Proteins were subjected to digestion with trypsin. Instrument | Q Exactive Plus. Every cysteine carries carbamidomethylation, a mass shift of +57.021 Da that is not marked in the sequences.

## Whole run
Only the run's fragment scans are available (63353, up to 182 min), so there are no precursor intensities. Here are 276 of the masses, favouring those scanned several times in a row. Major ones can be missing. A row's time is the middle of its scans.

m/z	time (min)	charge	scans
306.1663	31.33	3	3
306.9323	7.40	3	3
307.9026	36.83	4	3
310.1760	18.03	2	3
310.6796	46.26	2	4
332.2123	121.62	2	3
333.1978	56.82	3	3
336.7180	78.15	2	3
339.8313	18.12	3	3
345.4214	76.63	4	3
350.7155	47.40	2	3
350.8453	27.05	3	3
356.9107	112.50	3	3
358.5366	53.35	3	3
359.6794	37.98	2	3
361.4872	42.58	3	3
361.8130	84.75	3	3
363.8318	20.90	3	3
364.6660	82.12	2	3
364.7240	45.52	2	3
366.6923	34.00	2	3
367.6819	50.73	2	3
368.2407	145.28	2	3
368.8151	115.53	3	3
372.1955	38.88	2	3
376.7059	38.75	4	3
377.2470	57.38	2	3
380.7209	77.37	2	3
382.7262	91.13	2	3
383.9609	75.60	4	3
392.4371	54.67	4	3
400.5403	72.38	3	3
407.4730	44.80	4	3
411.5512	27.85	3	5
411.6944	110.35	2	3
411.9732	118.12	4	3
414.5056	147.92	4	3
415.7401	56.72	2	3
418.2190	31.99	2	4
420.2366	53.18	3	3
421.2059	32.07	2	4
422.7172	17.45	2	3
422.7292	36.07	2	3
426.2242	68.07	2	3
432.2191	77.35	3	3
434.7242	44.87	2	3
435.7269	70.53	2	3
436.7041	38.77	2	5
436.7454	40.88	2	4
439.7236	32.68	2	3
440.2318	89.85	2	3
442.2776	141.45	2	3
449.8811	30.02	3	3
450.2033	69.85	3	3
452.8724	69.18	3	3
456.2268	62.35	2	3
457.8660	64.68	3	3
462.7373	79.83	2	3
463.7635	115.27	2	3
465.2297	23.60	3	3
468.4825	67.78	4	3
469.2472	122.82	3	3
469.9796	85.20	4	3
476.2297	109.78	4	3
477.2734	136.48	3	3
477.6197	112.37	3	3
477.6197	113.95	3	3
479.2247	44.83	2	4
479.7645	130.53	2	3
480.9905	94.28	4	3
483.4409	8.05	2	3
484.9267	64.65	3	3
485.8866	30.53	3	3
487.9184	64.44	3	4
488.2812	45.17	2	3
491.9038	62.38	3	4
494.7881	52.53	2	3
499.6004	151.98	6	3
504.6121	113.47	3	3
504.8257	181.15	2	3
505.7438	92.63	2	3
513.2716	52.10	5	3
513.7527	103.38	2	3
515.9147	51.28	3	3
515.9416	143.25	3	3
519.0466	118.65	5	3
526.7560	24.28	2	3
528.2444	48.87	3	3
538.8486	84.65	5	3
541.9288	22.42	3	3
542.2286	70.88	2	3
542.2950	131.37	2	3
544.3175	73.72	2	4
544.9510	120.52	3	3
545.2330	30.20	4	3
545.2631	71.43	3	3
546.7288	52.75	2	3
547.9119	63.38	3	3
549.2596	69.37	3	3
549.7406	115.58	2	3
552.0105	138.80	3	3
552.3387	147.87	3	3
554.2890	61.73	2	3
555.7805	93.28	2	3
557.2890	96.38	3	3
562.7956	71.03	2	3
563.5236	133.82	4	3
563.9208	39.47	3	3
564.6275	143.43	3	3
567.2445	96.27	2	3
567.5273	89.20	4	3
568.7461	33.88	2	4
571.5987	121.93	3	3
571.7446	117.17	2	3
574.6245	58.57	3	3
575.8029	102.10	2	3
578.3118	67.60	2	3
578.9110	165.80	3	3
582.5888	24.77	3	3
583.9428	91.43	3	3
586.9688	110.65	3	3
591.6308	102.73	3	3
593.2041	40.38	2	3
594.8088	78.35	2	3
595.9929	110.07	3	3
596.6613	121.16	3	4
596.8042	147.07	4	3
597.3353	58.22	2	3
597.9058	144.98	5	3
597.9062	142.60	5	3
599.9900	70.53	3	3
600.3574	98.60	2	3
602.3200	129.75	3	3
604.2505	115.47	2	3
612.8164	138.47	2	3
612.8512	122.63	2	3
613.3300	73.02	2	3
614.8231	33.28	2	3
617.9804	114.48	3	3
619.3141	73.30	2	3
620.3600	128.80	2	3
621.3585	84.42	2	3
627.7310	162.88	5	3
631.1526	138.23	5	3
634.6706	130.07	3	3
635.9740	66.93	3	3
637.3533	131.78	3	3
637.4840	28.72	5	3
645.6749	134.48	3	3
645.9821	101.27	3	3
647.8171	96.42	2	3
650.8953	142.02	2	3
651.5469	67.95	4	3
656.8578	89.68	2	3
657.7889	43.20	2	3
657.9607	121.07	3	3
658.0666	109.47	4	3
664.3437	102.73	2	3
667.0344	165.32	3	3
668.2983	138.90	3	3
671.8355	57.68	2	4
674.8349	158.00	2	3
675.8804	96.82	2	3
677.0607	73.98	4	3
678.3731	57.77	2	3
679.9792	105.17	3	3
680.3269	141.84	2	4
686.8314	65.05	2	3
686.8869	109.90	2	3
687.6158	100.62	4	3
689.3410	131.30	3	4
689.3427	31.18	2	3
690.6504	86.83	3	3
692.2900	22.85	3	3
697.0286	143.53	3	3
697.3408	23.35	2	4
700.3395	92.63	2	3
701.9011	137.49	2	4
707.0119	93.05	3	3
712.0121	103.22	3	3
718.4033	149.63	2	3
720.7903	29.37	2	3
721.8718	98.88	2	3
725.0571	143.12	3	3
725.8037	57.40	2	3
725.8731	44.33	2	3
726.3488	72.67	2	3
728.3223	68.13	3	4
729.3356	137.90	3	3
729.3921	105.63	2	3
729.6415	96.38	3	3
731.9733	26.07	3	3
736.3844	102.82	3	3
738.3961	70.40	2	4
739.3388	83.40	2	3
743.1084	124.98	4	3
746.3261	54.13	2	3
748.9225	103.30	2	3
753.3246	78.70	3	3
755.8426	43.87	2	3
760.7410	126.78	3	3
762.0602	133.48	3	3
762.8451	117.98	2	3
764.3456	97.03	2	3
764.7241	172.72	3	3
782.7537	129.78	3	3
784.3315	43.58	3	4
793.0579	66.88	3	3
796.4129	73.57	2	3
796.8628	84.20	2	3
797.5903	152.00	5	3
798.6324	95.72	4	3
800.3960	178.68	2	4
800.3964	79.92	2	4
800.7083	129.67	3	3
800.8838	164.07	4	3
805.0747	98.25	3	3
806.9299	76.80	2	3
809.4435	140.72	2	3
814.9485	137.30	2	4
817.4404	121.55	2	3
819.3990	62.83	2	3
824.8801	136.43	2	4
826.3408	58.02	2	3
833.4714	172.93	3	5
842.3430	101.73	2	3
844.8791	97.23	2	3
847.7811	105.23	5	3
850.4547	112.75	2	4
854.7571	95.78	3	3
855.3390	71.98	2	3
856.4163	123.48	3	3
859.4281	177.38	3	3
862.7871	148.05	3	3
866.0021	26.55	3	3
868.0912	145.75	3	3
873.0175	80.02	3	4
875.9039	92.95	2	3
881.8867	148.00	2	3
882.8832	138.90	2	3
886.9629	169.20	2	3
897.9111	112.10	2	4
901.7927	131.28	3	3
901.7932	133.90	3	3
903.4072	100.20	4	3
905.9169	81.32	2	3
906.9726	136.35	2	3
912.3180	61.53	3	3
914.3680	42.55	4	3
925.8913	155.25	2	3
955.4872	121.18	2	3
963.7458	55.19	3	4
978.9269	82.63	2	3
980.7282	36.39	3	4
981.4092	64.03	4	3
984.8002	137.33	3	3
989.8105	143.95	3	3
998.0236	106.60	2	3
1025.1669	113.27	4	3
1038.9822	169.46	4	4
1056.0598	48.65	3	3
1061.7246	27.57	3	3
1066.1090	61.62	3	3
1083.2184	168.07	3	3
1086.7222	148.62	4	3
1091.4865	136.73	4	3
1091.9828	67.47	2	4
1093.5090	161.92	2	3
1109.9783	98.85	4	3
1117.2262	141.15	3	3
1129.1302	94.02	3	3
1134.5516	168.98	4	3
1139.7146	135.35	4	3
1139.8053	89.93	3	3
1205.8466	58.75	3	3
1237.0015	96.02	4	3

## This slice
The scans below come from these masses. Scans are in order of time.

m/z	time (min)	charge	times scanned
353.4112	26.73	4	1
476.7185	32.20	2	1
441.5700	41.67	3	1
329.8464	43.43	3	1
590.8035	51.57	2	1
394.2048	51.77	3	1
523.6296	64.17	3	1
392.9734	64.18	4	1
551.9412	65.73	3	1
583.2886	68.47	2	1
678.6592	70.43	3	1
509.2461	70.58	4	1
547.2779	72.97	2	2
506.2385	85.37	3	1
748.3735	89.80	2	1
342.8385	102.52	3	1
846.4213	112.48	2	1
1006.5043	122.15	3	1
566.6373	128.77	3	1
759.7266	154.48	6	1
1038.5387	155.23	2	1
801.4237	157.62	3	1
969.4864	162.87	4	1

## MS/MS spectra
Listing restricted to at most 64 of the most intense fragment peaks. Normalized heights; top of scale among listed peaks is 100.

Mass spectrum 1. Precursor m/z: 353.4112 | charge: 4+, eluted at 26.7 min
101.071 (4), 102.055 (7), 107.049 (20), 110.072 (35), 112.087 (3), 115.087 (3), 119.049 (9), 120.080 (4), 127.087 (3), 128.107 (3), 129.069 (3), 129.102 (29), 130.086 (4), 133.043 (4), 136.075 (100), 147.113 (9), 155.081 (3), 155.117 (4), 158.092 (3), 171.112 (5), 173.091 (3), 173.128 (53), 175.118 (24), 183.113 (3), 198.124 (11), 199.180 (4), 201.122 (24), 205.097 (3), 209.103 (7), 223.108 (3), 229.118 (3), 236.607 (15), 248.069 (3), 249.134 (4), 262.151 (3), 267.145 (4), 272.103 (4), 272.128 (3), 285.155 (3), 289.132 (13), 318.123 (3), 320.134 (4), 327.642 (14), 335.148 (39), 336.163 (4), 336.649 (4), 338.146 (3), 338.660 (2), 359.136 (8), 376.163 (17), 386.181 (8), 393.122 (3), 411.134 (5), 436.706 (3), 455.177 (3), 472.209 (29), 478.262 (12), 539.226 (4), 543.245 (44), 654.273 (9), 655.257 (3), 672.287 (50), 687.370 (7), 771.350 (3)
Annotated peaks:
* 175.118 = y1 +R
* 335.148 = y2 +C
* 472.209 = y3 +H
* 236.607 = y3^2
* 543.245 = y4 +A
* 272.128 = y4^2
* 672.287 = y5 +E
* 336.649 = y5^2
* 771.350 = y6 +V
* 386.181 = y6^2
* 436.706 = y7^2 +T
* 289.132 = b2 +KC
* 376.163 = b3 +S
* 539.226 = b4 +Y
* 158.092 = y1-NH3
* 318.123 = y2-NH3
* 455.177 = y3-NH3
* 654.273 = y5-H2O
* 655.257 = y5-NH3
* 327.642 = y5-H2O^2
* 272.103 = b2-NH3
* 359.136 = b3-NH3
* 173.128 = int. TV-CO
* 183.113 = int. TV-H2O
* 201.122 = int. TV
* 209.103 = int. AH
* 229.118 = int. VE
* 248.069 = int. CS
* 320.134 = int. EAH-H2O
* 338.146 = int. EAH
* 393.122 = int. CSY-H2O
* 411.134 = int. CSY
* 102.055 = imm(E)
* 110.072 = imm(H)
* 112.087 = imm(R-NH3)
* 133.043 = imm(C(cam))
* 136.075 = imm(Y)
Proposed sequence: KCSYTVEAHCR
Assignment confidence: 0.99

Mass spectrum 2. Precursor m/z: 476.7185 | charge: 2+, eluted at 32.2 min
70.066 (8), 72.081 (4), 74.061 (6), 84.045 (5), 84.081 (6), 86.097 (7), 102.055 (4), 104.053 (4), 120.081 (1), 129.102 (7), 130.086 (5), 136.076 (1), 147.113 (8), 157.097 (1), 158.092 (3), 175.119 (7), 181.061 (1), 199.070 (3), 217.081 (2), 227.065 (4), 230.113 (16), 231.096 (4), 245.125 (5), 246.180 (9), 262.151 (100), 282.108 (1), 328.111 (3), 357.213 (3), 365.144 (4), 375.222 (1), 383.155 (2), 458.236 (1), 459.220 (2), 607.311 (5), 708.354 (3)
Annotated peaks:
* 147.113 = y1 +K
* 246.180 = y2 +V
* 375.222 = y3 +E
* 607.311 = y5 +MT
* 708.354 = y6 +T
* 129.102 = y1-H2O
* 130.086 = y1-NH3
* 357.213 = y3-H2O
* 227.065 = b2-H2O
* 328.111 = b3-H2O
* 102.055 = a1
* 217.081 = a2
* 72.081 = imm(V)
* 74.061 = imm(T)
* 84.045 = imm(E-H2O)
* 84.081 = imm(K-NH3)
* 104.053 = imm(M)
Proposed sequence: EDTMTEVK
Assignment confidence: 0.99

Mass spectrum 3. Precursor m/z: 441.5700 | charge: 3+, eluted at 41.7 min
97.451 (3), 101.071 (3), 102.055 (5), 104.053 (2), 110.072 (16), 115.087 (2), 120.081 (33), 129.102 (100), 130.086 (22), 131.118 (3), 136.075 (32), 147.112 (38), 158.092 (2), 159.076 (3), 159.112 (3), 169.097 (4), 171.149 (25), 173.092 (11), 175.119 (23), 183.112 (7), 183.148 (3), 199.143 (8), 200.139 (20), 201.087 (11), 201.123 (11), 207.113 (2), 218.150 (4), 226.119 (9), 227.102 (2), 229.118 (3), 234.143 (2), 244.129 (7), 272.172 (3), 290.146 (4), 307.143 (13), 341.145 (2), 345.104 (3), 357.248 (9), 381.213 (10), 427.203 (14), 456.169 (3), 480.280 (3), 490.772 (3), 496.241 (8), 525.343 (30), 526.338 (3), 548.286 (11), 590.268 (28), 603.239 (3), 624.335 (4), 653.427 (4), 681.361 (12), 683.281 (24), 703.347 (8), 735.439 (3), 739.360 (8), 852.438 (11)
Annotated peaks:
* 147.112 = y1 +K
* 218.150 = y2 +A
* 381.213 = y3 +Y
* 496.241 = y4 +D
* 624.335 = y5 +K
* 739.360 = y6 +D
* 852.438 = y7 +L
* 490.772 = y8^2 +K
* 548.286 = y9^2 +D
* 129.102 = y1-H2O
* 130.086 = y1-NH3
* 201.123 = y2-NH3
* 681.361 = b6-H2O
* 200.139 = a2
* 136.075 = imm(Y)
Proposed sequence: NLDKLDKDYAK
Assignment confidence: 0.99

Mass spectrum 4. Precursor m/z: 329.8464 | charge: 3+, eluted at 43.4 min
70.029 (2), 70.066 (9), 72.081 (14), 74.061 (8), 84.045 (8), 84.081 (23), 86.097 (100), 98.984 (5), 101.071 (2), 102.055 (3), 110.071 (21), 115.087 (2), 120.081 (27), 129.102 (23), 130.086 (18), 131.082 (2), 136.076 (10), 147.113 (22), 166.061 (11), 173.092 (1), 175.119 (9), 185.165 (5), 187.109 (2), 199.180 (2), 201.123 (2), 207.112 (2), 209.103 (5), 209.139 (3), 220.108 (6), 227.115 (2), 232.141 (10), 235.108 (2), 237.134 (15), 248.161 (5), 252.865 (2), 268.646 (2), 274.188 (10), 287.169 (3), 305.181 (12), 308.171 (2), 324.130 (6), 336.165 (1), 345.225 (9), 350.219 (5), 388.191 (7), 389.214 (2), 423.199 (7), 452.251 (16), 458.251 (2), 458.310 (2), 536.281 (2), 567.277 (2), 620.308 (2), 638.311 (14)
Annotated peaks:
* 147.113 = y1 +K
* 74.061 = y1^2
* 248.161 = y2 +T
* 305.181 = y3 +G
* 452.251 = y4 +F
* 567.277 = y5 +N(deam)
* 638.311 = y6 +A
* 388.191 = y7^2 +H
* 350.219 = b3 +LVH
* 536.281 = b5 +AN(deam)
* 268.646 = b5^2
* 129.102 = y1-H2O
* 130.086 = y1-NH3
* 287.169 = y3-H2O
* 620.308 = y6-H2O
* 185.165 = a2
* 209.103 = int. HA
* 209.139 = int. VH-CO
* 237.134 = int. VH
* 308.171 = int. VHA
* 324.130 = int. HAN(deam)
* 423.199 = int. VHAN(deam)
* 72.081 = imm(V)
* 84.081 = imm(K-NH3)
* 86.097 = imm(L/I)
* 110.071 = imm(H)
* 120.081 = imm(F)
Proposed sequence: LVHAN(deam)FGTK
Assignment confidence: 0.99

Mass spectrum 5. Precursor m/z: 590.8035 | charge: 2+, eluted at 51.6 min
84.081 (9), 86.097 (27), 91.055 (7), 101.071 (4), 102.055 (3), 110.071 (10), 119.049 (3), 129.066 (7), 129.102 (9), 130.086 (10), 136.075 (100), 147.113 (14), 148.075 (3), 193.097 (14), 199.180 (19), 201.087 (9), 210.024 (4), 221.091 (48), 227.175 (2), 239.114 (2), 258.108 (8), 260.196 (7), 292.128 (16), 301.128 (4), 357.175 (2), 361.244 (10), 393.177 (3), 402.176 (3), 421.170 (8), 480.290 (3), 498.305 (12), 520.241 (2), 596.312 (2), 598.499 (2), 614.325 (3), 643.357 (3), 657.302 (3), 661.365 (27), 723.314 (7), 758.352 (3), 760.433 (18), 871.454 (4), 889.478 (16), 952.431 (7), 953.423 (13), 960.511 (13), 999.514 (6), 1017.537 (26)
Annotated peaks:
* 147.113 = y1 +K
* 260.196 = y2 +L
* 361.244 = y3 +T
* 498.305 = y4 +H
* 661.365 = y5 +Y
* 760.433 = y6 +V
* 889.478 = y7 +E
* 960.511 = y8 +A
* 1017.537 = y9 +G
* 221.091 = b2 +YG
* 292.128 = b3 +A
* 421.170 = b4 +E
* 520.241 = b5 +V
* 129.102 = y1-H2O
* 130.086 = y1-NH3
* 480.290 = y4-H2O
* 643.357 = y5-H2O
* 193.097 = a2
* 393.177 = a4
* 101.071 = int. GA-CO
* 129.066 = int. GA
* 201.087 = int. AE
* 239.114 = int. HT
* 258.108 = int. GAE
* 301.128 = int. YH
* 357.175 = int. GAEV
* 402.176 = int. YHT
* 84.081 = imm(K-NH3)
* 86.097 = imm(L/I)
* 102.055 = imm(E)
* 110.071 = imm(H)
* 136.075 = imm(Y)
Proposed sequence: YGAEVYHTLK
Assignment confidence: 0.99

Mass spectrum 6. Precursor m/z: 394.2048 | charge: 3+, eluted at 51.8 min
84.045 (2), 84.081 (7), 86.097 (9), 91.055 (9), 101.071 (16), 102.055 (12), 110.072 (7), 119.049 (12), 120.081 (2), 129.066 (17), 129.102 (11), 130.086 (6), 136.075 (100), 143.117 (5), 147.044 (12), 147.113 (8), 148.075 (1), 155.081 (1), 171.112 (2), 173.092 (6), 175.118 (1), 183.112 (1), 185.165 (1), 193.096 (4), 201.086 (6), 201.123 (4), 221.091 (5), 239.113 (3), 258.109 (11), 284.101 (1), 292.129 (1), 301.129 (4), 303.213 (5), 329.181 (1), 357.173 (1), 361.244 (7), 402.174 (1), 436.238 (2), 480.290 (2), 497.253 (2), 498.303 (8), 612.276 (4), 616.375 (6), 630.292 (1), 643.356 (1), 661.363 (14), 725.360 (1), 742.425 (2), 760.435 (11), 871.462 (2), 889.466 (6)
Same neutral mass as scan 5, in a different charge state and at about the same time. Recurring here: scan 5's b2, b3, y1, y3, y4, y5 and y6.
Annotated peaks:
* 147.113 = y1 +K
* 361.244 = y3 +TL
* 498.303 = y4 +H
* 661.363 = y5 +Y
* 760.435 = y6 +V
* 221.091 = b2 +YG
* 292.129 = b3 +A
* 129.102 = y1-H2O
* 130.086 = y1-NH3
* 480.290 = y4-H2O
* 643.356 = y5-H2O
* 742.425 = y6-H2O
* 871.462 = y7-H2O
* 436.238 = y7-H2O^2
* 193.096 = a2
* 101.071 = int. GA-CO
* 129.066 = int. GA
* 173.092 = int. AE-CO
* 201.086 = int. AE
* 239.113 = int. HT
* 258.109 = int. GAE
* 301.129 = int. YH
* 357.173 = int. GAEV
* 402.174 = int. YHT
* 84.045 = imm(E-H2O)
* 84.081 = imm(K-NH3)
* 86.097 = imm(L/I)
* 102.055 = imm(E)
* 110.072 = imm(H)
* 136.075 = imm(Y)
Proposed sequence: YGAEVYHTLK
Assignment confidence: 0.99

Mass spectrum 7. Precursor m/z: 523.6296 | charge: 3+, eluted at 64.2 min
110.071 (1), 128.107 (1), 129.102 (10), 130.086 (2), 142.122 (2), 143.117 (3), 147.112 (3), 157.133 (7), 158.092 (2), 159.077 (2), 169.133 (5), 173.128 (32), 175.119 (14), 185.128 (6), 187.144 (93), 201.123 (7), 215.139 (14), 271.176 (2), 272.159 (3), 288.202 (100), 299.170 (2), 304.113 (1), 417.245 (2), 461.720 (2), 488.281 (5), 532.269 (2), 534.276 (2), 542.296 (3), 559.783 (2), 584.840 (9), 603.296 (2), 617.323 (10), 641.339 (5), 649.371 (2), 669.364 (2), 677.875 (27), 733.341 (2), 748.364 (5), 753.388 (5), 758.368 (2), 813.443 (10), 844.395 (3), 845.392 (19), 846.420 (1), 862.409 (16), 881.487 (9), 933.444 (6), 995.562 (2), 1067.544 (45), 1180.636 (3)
Annotated peaks:
* 175.119 = y1 +R
* 288.202 = y2 +L
* 532.269 = y4 +ED
* 813.443 = y7 +PAL
* 584.840 = y10^2 +KAR
* 649.371 = y11^2 +E
* 677.875 = y12^2 +G
* 215.139 = b2 +TL
* 272.159 = b3 +G
* 641.339 = b12^2
* 158.092 = y1-NH3
* 271.176 = y2-NH3
* 669.364 = y12-NH3^2
* 187.144 = a2
* 157.133 = int. AL-CO
* 185.128 = int. AL
Proposed sequence: TLGEKARPALEDLR
Assignment confidence: 0.99

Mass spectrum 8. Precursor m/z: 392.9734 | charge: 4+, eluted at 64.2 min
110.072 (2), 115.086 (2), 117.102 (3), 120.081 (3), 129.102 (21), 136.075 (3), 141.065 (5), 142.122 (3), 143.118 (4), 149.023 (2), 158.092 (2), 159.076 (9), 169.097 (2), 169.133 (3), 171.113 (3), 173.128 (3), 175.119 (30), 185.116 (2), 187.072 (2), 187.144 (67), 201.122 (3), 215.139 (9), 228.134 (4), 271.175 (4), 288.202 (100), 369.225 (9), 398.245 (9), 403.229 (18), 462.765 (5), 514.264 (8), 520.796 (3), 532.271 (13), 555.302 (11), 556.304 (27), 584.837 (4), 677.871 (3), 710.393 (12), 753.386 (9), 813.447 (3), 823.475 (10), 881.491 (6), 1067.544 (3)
The same neutral mass as scan 7, at another charge and at about the same time. The peaks in common include that scan's b2, y1, y2, y4, y7, y10^2 and y12^2.
Annotated peaks:
* 175.119 = y1 +R
* 288.202 = y2 +L
* 403.229 = y3 +D
* 532.271 = y4 +E
* 813.447 = y7 +PAL
* 520.796 = y9^2 +AR
* 584.837 = y10^2 +K
* 677.871 = y12^2 +GE
* 215.139 = b2 +TL
* 462.765 = b9^2
* 158.092 = y1-NH3
* 271.175 = y2-NH3
* 514.264 = y4-H2O
* 187.144 = a2
* 143.118 = int. LG-CO
* 159.076 = int. GE-CO
* 169.097 = int. PA
* 171.113 = int. LG
* 187.072 = int. GE
Proposed sequence: TLGEKARPALEDLR
Assignment confidence: 0.99

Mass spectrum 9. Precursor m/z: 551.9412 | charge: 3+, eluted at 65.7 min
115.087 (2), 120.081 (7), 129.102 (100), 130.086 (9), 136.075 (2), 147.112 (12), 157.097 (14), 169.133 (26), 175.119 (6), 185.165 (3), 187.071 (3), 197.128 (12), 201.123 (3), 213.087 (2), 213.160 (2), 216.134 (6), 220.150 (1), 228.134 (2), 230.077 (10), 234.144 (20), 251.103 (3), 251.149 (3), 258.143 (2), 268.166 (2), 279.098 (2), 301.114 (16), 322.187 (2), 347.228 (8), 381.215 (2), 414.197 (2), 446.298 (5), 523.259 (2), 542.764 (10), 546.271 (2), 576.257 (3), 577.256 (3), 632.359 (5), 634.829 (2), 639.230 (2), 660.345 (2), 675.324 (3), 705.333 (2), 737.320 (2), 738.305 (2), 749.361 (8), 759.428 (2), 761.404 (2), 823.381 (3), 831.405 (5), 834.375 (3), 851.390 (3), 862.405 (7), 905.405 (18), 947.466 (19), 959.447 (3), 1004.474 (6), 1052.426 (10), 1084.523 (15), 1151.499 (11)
Annotated peaks:
* 147.112 = y1 +K
* 234.144 = y2 +S
* 347.228 = y3 +I
* 446.298 = y4 +V
* 632.359 = y6 +GE
* 761.404 = y7 +E
* 947.466 = y9 +GE
* 1084.523 = y10 +H
* 542.764 = y10^2
* 634.829 = y12^2 +AL
* 749.361 = y14^2 +ND
* 157.097 = b2 +GV
* 130.086 = y1-NH3
* 216.134 = y2-H2O
* 129.102 = a2
* 185.165 = int. VI-CO
* 187.071 = int. DA
* 201.123 = int. IS
* 213.160 = int. VI
* 230.077 = int. ND
* 251.149 = int. LH
* 301.114 = int. NDA
* 322.187 = int. ALH
* 414.197 = int. NDAL
Proposed sequence: GVNDALHGEEGEVISK
Assignment confidence: 0.99

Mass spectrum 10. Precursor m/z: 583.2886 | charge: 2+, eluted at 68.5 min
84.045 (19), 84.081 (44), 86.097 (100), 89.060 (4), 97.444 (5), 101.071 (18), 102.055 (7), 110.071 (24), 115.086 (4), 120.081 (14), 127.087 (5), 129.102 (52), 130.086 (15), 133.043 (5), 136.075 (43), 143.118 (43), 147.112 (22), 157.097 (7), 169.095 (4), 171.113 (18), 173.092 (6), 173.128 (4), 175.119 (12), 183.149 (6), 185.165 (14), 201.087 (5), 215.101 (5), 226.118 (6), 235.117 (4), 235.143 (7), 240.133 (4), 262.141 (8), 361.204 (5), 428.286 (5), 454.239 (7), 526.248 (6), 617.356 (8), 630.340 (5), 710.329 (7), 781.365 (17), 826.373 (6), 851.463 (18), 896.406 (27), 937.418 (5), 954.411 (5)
Annotated peaks:
* 147.112 = y1 +K
* 262.141 = y2 +D
* 361.204 = y3 +V
* 710.329 = y6 +GYE
* 781.365 = y7 +A
* 896.406 = y8 +D
* 171.113 = b2 +GL
* 129.102 = y1-H2O
* 130.086 = y1-NH3
* 143.118 = a2
* 215.101 = int. VD
* 84.045 = imm(E-H2O)
* 84.081 = imm(K-NH3)
* 86.097 = imm(L/I)
* 102.055 = imm(E)
* 136.075 = imm(Y)
Proposed sequence: GLVDAGYEVDK
Assignment confidence: 0.99

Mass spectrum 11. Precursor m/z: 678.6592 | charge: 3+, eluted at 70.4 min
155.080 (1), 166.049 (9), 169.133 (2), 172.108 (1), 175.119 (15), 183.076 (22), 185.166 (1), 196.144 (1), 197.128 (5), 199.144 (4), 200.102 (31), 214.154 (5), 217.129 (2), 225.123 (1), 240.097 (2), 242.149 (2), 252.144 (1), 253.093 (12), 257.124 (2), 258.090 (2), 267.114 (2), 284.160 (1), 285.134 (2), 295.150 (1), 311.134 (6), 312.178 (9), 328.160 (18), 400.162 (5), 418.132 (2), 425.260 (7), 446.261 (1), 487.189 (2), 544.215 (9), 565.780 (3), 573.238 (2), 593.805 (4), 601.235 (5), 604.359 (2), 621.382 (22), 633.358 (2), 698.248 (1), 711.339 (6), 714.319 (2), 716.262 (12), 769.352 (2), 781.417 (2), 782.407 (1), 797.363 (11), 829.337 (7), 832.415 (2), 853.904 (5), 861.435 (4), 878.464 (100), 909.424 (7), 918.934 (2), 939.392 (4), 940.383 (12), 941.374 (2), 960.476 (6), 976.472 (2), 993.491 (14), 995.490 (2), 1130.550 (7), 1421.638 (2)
Annotated peaks:
* 175.119 = y1 +R
* 312.178 = y2 +H
* 425.260 = y3 +I
* 621.382 = y5 +PV
* 781.417 = y6 +C
* 878.464 = y7 +P
* 993.491 = y8 +D
* 1130.550 = y9 +H
* 565.780 = y9^2
* 711.339 = y12^2 +GSF
* 797.363 = y14^2 +GD
* 853.904 = y15^2 +L
* 200.102 = b2 +AQ
* 328.160 = b3 +Q
* 295.150 = y2-NH3
* 604.359 = y5-NH3
* 861.435 = y7-NH3
* 976.472 = y8-NH3
* 909.424 = y16-NH3^2
* 183.076 = b2-NH3
* 311.134 = b3-NH3
* 172.108 = a2
* 169.133 = int. PV-CO
* 197.128 = int. PV
* 214.154 = int. QL-CO
* 242.149 = int. QL
* 253.093 = int. HD
* 257.124 = int. QQ
* 258.090 = int. PC
* 285.134 = int. FH
* 400.162 = int. FHD
* 487.189 = int. SFHD
Proposed sequence: AQQLGDGSFHDPCPVIHR
Assignment confidence: 0.99

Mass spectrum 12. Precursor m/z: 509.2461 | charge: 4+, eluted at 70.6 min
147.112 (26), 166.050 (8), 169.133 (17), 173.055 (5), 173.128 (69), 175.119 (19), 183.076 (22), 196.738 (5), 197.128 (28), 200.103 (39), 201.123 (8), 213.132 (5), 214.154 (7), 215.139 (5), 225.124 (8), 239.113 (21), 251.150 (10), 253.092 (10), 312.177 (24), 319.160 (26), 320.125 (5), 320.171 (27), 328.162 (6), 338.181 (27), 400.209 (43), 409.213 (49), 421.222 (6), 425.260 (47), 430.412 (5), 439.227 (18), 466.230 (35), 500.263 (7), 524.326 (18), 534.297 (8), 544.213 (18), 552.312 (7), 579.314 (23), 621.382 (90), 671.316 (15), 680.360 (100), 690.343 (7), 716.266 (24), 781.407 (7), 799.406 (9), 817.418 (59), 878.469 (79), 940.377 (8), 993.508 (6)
Same neutral mass as scan 11, in a different charge state and at about the same time. Recurring here: scan 11's b2, b3, y1, y2, y3, y5, y6 and y7.
Annotated peaks:
* 175.119 = y1 +R
* 312.177 = y2 +H
* 425.260 = y3 +I
* 213.132 = y3^2
* 524.326 = y4 +V
* 621.382 = y5 +P
* 781.407 = y6 +C
* 878.469 = y7 +P
* 200.103 = b2 +AQ
* 328.162 = b3 +Q
* 183.076 = b2-NH3
Proposed sequence: AQQLGDGSFHDPCPVIHR
Assignment confidence: 0.99

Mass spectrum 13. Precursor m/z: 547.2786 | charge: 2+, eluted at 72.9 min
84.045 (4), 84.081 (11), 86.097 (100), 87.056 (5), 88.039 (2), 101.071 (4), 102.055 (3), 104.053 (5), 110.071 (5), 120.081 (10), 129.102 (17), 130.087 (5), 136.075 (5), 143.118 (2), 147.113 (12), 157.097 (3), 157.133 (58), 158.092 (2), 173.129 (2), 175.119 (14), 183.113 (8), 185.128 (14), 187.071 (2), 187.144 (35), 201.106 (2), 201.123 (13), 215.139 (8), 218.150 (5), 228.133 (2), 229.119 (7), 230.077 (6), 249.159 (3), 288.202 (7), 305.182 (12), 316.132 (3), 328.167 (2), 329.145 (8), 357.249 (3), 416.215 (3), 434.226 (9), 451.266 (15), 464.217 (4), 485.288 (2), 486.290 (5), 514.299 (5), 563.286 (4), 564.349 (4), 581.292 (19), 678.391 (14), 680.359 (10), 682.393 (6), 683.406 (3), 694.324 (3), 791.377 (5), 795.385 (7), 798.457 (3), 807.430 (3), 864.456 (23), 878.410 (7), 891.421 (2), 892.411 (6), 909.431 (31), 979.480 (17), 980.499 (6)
Annotated peaks:
* 147.113 = y1 +K
* 305.182 = y3 +GT
* 434.226 = y4 +E
* 581.292 = y5 +F
* 680.359 = y6 +V
* 795.385 = y7 +D
* 909.431 = y8 +N
* 185.128 = b2 +AI
* 129.102 = y1-H2O
* 130.087 = y1-NH3
* 416.215 = y4-H2O
* 563.286 = y5-H2O
* 891.421 = y8-H2O
* 892.411 = y8-NH3
* 157.133 = a2
* 187.071 = int. EG
* 228.133 = int. IN
* 230.077 = int. ND
* 329.145 = int. NDV
* 84.045 = imm(E-H2O)
* 84.081 = imm(K-NH3)
* 86.097 = imm(L/I)
* 87.056 = imm(N)
* 88.039 = imm(D)
* 102.055 = imm(E)
* 120.081 = imm(F)
Proposed sequence: AINDVFEGTK
Assignment confidence: 0.99

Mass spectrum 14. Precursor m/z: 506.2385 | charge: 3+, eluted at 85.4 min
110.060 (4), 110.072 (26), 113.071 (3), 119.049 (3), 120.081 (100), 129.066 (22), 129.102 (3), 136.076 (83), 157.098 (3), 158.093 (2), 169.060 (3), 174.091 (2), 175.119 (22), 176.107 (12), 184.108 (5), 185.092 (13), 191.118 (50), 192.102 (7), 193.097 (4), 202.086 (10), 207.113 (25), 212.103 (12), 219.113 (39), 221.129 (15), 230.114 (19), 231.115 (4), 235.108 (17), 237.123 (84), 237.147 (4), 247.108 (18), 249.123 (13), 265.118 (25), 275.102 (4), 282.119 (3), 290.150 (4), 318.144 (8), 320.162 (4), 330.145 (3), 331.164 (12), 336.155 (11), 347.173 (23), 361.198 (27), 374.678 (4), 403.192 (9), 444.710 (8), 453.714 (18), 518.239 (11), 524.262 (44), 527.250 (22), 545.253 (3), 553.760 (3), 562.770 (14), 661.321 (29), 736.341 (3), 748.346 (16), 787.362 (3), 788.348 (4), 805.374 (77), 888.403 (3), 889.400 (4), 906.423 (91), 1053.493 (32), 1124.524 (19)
Annotated peaks:
* 175.119 = y1 +R
* 361.198 = y2 +W
* 524.262 = y3 +Y
* 661.321 = y4 +H
* 331.164 = y4^2
* 748.346 = y5 +S
* 374.678 = y5^2
* 805.374 = y6 +G
* 403.192 = y6^2
* 906.423 = y7 +T
* 453.714 = y7^2
* 1053.493 = y8 +F
* 527.250 = y8^2
* 1124.524 = y9 +A
* 562.770 = y9^2
* 129.066 = b2 +GA
* 230.114 = b3 +T
* 158.093 = y1-NH3
* 787.362 = y6-H2O
* 788.348 = y6-NH3
* 888.403 = y7-H2O
* 889.400 = y7-NH3
* 444.710 = y7-H2O^2
* 518.239 = y8-H2O^2
* 553.760 = y9-H2O^2
* 212.103 = b3-H2O
* 191.118 = int. AF-CO
* 207.113 = int. YA-CO
* 219.113 = int. AF
* 221.129 = int. FT-CO
* 231.115 = int. FT-H2O
* 235.108 = int. YA
* 237.123 = int. TY-CO
* 247.108 = int. TY-H2O
* 249.123 = int. FT
* 265.118 = int. TY
* 282.119 = int. GSH
* 318.144 = int. ATY-H2O
* 320.162 = int. AFT
* 336.155 = int. ATY
* 110.072 = imm(H)
* 120.081 = imm(F)
* 136.076 = imm(Y)
Proposed sequence: GATYAFTGSHYWR
Assignment confidence: 0.99

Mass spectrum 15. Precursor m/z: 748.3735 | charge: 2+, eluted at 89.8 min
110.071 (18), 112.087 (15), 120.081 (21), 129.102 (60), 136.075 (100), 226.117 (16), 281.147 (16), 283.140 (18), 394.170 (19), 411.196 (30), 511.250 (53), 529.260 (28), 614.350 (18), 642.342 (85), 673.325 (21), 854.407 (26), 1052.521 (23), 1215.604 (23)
Annotated peaks:
* 281.147 = y2 +VY
* 854.407 = y7
* 529.260 = b5
* 642.342 = b6 +L
* 1052.521 = b10
* 1215.604 = b11 +Y
* 511.250 = b5-H2O
* 614.350 = a6
* 283.140 = int. PGQ
* 411.196 = int. PGQQ
* 673.325 = int. PGQQYV
* 136.075 = imm(Y)
Proposed sequence: ADDKVLPGQQYVY
Assignment confidence: 0.85

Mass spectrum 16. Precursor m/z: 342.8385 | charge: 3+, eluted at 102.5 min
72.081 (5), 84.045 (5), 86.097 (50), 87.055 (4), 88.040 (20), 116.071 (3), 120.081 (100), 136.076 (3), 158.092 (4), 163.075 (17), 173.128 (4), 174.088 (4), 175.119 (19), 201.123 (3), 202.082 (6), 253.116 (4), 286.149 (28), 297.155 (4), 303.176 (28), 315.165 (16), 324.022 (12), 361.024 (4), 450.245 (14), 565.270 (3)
Annotated peaks:
* 175.119 = y1 +R
* 303.176 = y2 +Q
* 450.245 = y3 +F
* 565.270 = y4 +D
* 202.082 = b2 +NS
* 315.165 = b3 +L
* 158.092 = y1-NH3
* 286.149 = y2-NH3
* 297.155 = b3-H2O
* 87.055 = a1
* 174.088 = a2
* 173.128 = int. SL-CO
* 201.123 = int. SL
* 84.045 = imm(Q-NH3)
* 86.097 = imm(L/I)
* 88.040 = imm(D)
* 120.081 = imm(F)
Proposed sequence: NSLFDFQR
Assignment confidence: 0.99

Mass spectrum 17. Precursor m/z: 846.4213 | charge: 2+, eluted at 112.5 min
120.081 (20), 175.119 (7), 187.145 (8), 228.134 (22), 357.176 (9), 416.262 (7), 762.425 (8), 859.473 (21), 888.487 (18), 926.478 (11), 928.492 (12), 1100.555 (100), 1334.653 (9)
Annotated peaks:
* 175.119 = y1 +R
* 1100.555 = y10
* 1334.653 = y12 +SF
* 228.134 = b2 +LN
* 357.176 = b3 +E
* 120.081 = imm(F)
Proposed sequence: LNESFPDAELETGLR picked at isotope +1
Assignment confidence: 0.90

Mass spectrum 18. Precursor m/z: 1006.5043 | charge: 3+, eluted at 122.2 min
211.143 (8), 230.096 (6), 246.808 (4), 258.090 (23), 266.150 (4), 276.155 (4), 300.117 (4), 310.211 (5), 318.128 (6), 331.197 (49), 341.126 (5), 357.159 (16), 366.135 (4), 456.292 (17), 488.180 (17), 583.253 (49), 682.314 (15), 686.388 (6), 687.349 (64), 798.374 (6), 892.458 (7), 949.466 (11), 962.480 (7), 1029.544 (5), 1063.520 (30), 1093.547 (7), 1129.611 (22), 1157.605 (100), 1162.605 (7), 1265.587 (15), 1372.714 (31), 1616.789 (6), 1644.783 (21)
Annotated peaks:
* 331.197 = y3 +PSK
* 687.349 = y6 +PCV
* 962.480 = y8 +FQ
* 1063.520 = y9 +T
* 1162.605 = y10 +V
* 1372.714 = y12 +PL
* 456.292 = b4
* 1029.544 = b10
* 1157.605 = b11 +Q
* 1644.783 = b15
* 798.374 = y7-NH3
* 1129.611 = a11
* 1616.789 = a15
* 211.143 = int. PL
* 230.096 = int. PC-CO
* 258.090 = int. PC
* 310.211 = int. PLV
* 357.159 = int. PCV
* 488.180 = int. PCTE
* 686.388 = int. PLVTFQ
Proposed sequence: SVLRPSQFGGQPCTEPLVTFQPCVPSK picked at isotope +1
Assignment confidence: 0.90

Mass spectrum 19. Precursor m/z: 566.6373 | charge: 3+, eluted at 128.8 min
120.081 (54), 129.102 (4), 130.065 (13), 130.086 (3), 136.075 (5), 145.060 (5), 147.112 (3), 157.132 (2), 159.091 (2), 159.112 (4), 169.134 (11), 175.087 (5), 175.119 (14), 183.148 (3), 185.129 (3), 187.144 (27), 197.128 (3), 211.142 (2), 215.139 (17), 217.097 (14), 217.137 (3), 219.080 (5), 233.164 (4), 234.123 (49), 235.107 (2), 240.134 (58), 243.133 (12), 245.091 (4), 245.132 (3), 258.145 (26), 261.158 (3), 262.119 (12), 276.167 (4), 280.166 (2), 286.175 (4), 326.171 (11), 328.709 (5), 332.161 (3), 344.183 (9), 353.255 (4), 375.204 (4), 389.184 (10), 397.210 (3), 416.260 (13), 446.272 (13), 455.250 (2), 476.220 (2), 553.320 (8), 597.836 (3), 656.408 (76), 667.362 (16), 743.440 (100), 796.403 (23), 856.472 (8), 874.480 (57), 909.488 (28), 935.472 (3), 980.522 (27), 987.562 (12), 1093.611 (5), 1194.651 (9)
Annotated peaks:
* 175.119 = y1 +R
* 416.260 = y4 +GLA
* 553.320 = y5 +H
* 667.362 = y6 +N
* 796.403 = y7 +E
* 909.488 = y8 +L
* 455.250 = y8^2
* 980.522 = y9 +A
* 1093.611 = y10 +L
* 1194.651 = y11 +T
* 597.836 = y11^2
* 262.119 = b2 +NF
* 375.204 = b3 +L
* 245.091 = b2-NH3
* 234.123 = a2
* 286.175 = int. TLA
* 326.171 = int. LET-H2O
* 344.183 = int. LET
* 120.081 = imm(F)
Proposed sequence: NFLETLALENHGLAR
Assignment confidence: 0.99

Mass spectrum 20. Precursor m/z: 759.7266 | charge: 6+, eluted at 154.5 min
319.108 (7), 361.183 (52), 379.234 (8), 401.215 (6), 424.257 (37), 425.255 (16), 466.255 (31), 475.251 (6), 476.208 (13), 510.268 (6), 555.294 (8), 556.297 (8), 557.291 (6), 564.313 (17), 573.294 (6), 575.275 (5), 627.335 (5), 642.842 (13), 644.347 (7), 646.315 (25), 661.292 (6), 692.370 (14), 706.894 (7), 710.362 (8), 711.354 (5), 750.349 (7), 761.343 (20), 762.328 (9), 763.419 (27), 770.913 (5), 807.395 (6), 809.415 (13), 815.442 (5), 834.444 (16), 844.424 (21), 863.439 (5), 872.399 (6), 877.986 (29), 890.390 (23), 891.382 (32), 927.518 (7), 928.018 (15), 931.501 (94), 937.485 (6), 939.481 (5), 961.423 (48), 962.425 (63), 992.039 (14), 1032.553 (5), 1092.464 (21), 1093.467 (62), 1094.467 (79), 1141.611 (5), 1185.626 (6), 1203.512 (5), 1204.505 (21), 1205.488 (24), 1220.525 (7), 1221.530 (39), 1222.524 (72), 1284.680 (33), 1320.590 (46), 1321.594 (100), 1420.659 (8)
Annotated peaks:
* 401.215 = y3 +PER
* 573.294 = y5 +AT
* 710.362 = y6 +H
* 809.415 = y7 +V
* 937.485 = y8 +Q
* 1284.680 = y11 +PHL
* 642.842 = y11^2
* 706.894 = y12^2 +K
* 770.913 = y13^2 +Q
* 877.986 = y15^2 +TI
* 927.518 = y16^2 +V
* 992.039 = y17^2 +E
* 1141.611 = y19^2 +WL
* 475.251 = b4
* 844.424 = b8
* 1185.626 = b11 +LEV
* 555.294 = y5-H2O
* 1032.553 = y9-H2O
* 939.481 = b9-H2O
* 556.297 = y5-H2O 13C
* 928.018 = y16^2 13C
Proposed sequence: LFVDPSQGLEVTGKYEN(deam)TGFSWLEVTIQKPHLQVHATPER picked at isotope +1
Assignment confidence: 0.60
Could also be: LFVDPSQGLEVTGKYENTGFSWLEVTIQKPHLQVHATPER picked at isotope +2 [0.30]
The extra dalton could be deamidation or an isotope peak.

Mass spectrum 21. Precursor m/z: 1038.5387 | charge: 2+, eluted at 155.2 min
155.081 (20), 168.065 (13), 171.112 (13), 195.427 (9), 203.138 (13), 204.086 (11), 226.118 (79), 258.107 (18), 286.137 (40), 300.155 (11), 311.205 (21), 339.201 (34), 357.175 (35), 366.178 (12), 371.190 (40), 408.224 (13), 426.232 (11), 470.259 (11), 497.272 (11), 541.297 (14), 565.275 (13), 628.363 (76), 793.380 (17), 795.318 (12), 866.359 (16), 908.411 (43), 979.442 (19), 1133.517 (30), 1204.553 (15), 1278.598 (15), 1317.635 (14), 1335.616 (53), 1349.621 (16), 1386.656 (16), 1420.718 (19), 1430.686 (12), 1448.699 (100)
Annotated peaks: nothing assigned
Proposed sequence: none found

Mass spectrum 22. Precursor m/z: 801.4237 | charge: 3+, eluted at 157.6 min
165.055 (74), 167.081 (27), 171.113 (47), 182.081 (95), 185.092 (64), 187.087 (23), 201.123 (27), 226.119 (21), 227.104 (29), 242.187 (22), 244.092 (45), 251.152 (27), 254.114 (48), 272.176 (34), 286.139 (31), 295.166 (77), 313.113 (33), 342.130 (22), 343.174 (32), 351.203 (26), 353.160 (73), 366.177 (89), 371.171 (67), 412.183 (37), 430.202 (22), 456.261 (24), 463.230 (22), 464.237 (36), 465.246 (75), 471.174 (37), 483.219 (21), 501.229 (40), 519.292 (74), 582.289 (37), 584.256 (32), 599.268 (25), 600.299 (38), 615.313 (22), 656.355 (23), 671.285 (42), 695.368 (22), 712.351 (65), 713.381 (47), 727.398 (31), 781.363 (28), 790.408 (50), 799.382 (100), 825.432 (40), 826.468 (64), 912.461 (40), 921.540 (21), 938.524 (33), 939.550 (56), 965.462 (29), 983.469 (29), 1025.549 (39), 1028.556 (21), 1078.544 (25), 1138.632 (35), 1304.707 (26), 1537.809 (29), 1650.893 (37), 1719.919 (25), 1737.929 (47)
Annotated peaks:
* 182.081 = y1 +Y
* 295.166 = y2 +I
* 171.113 = b2 +AV
* 286.139 = b3 +D
* 501.229 = b5 +QS
* 600.299 = b6 +V
* 713.381 = b7 +L
* 826.468 = b8 +L
* 939.550 = b9 +L
* 1537.809 = b14
* 1650.893 = b15 +L
* 1737.929 = b16 +S
* 483.219 = b5-H2O
* 582.289 = b6-H2O
* 695.368 = b7-H2O
* 921.540 = b9-H2O
* 1719.919 = b16-H2O
* 342.130 = int. PED
* 353.160 = int. PSW-H2O
* 371.171 = int. PSW
* 471.174 = int. PEDE
* 584.256 = int. PEDEL
* 671.285 = int. PEDELS
Proposed sequence: AVDQSVLLLKPEDELSPSWIY
Assignment confidence: 0.99

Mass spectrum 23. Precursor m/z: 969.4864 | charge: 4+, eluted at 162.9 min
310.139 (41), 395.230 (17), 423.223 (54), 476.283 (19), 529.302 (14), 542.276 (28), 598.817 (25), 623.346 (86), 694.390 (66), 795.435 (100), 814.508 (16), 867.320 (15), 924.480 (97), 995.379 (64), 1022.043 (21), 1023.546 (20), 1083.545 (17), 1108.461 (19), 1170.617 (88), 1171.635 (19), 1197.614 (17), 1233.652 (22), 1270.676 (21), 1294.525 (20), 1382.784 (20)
Annotated peaks:
* 476.283 = y4
* 623.346 = y5 +F
* 694.390 = y6 +A
* 795.435 = y7 +T
* 924.480 = y8 +E
* 1023.546 = y9 +V
* 1170.617 = y10 +F
* 1022.043 = y18^2
* 867.320 = b7
* 995.379 = b8 +Q
* 1108.461 = b9 +L
* 1294.525 = b11 +AD
* 310.139 = int. PPD
* 423.223 = int. DIPP
Proposed sequence: EVFCSDEQLADIPPDIPPHITDIVFVETAFTTVR picked at isotope +3
Assignment confidence: 0.90

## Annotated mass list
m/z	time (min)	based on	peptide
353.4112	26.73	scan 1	KCSYTVEAHCR
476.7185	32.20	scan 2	EDTMTEVK
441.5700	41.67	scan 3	NLDKLDKDYAK
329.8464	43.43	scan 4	LVHAN(deam)FGTK
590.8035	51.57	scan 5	YGAEVYHTLK
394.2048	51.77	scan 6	YGAEVYHTLK
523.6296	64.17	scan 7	TLGEKARPALEDLR
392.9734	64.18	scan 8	TLGEKARPALEDLR
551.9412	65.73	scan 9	GVNDALHGEEGEVISK
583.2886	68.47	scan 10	GLVDAGYEVDK
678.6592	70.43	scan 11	AQQLGDGSFHDPCPVIHR
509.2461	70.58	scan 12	AQQLGDGSFHDPCPVIHR
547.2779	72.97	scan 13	AINDVFEGTK
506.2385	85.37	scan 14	GATYAFTGSHYWR
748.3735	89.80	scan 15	ADDKVLPGQQYVY
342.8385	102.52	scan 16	NSLFDFQR
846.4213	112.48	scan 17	LNESFPDAELETGLR picked at isotope +1
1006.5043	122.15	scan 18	SVLRPSQFGGQPCTEPLVTFQPCVPSK picked at isotope +1
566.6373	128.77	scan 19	NFLETLALENHGLAR
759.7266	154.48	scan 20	LFVDPSQGLEVTGKYEN(deam)TGFSWLEVTIQKPHLQVHATPER picked at isotope +1 (uncertain)
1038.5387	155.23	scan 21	unlabelled
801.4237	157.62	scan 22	AVDQSVLLLKPEDELSPSWIY
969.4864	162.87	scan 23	EVFCSDEQLADIPPDIPPHITDIVFVETAFTTVR picked at isotope +3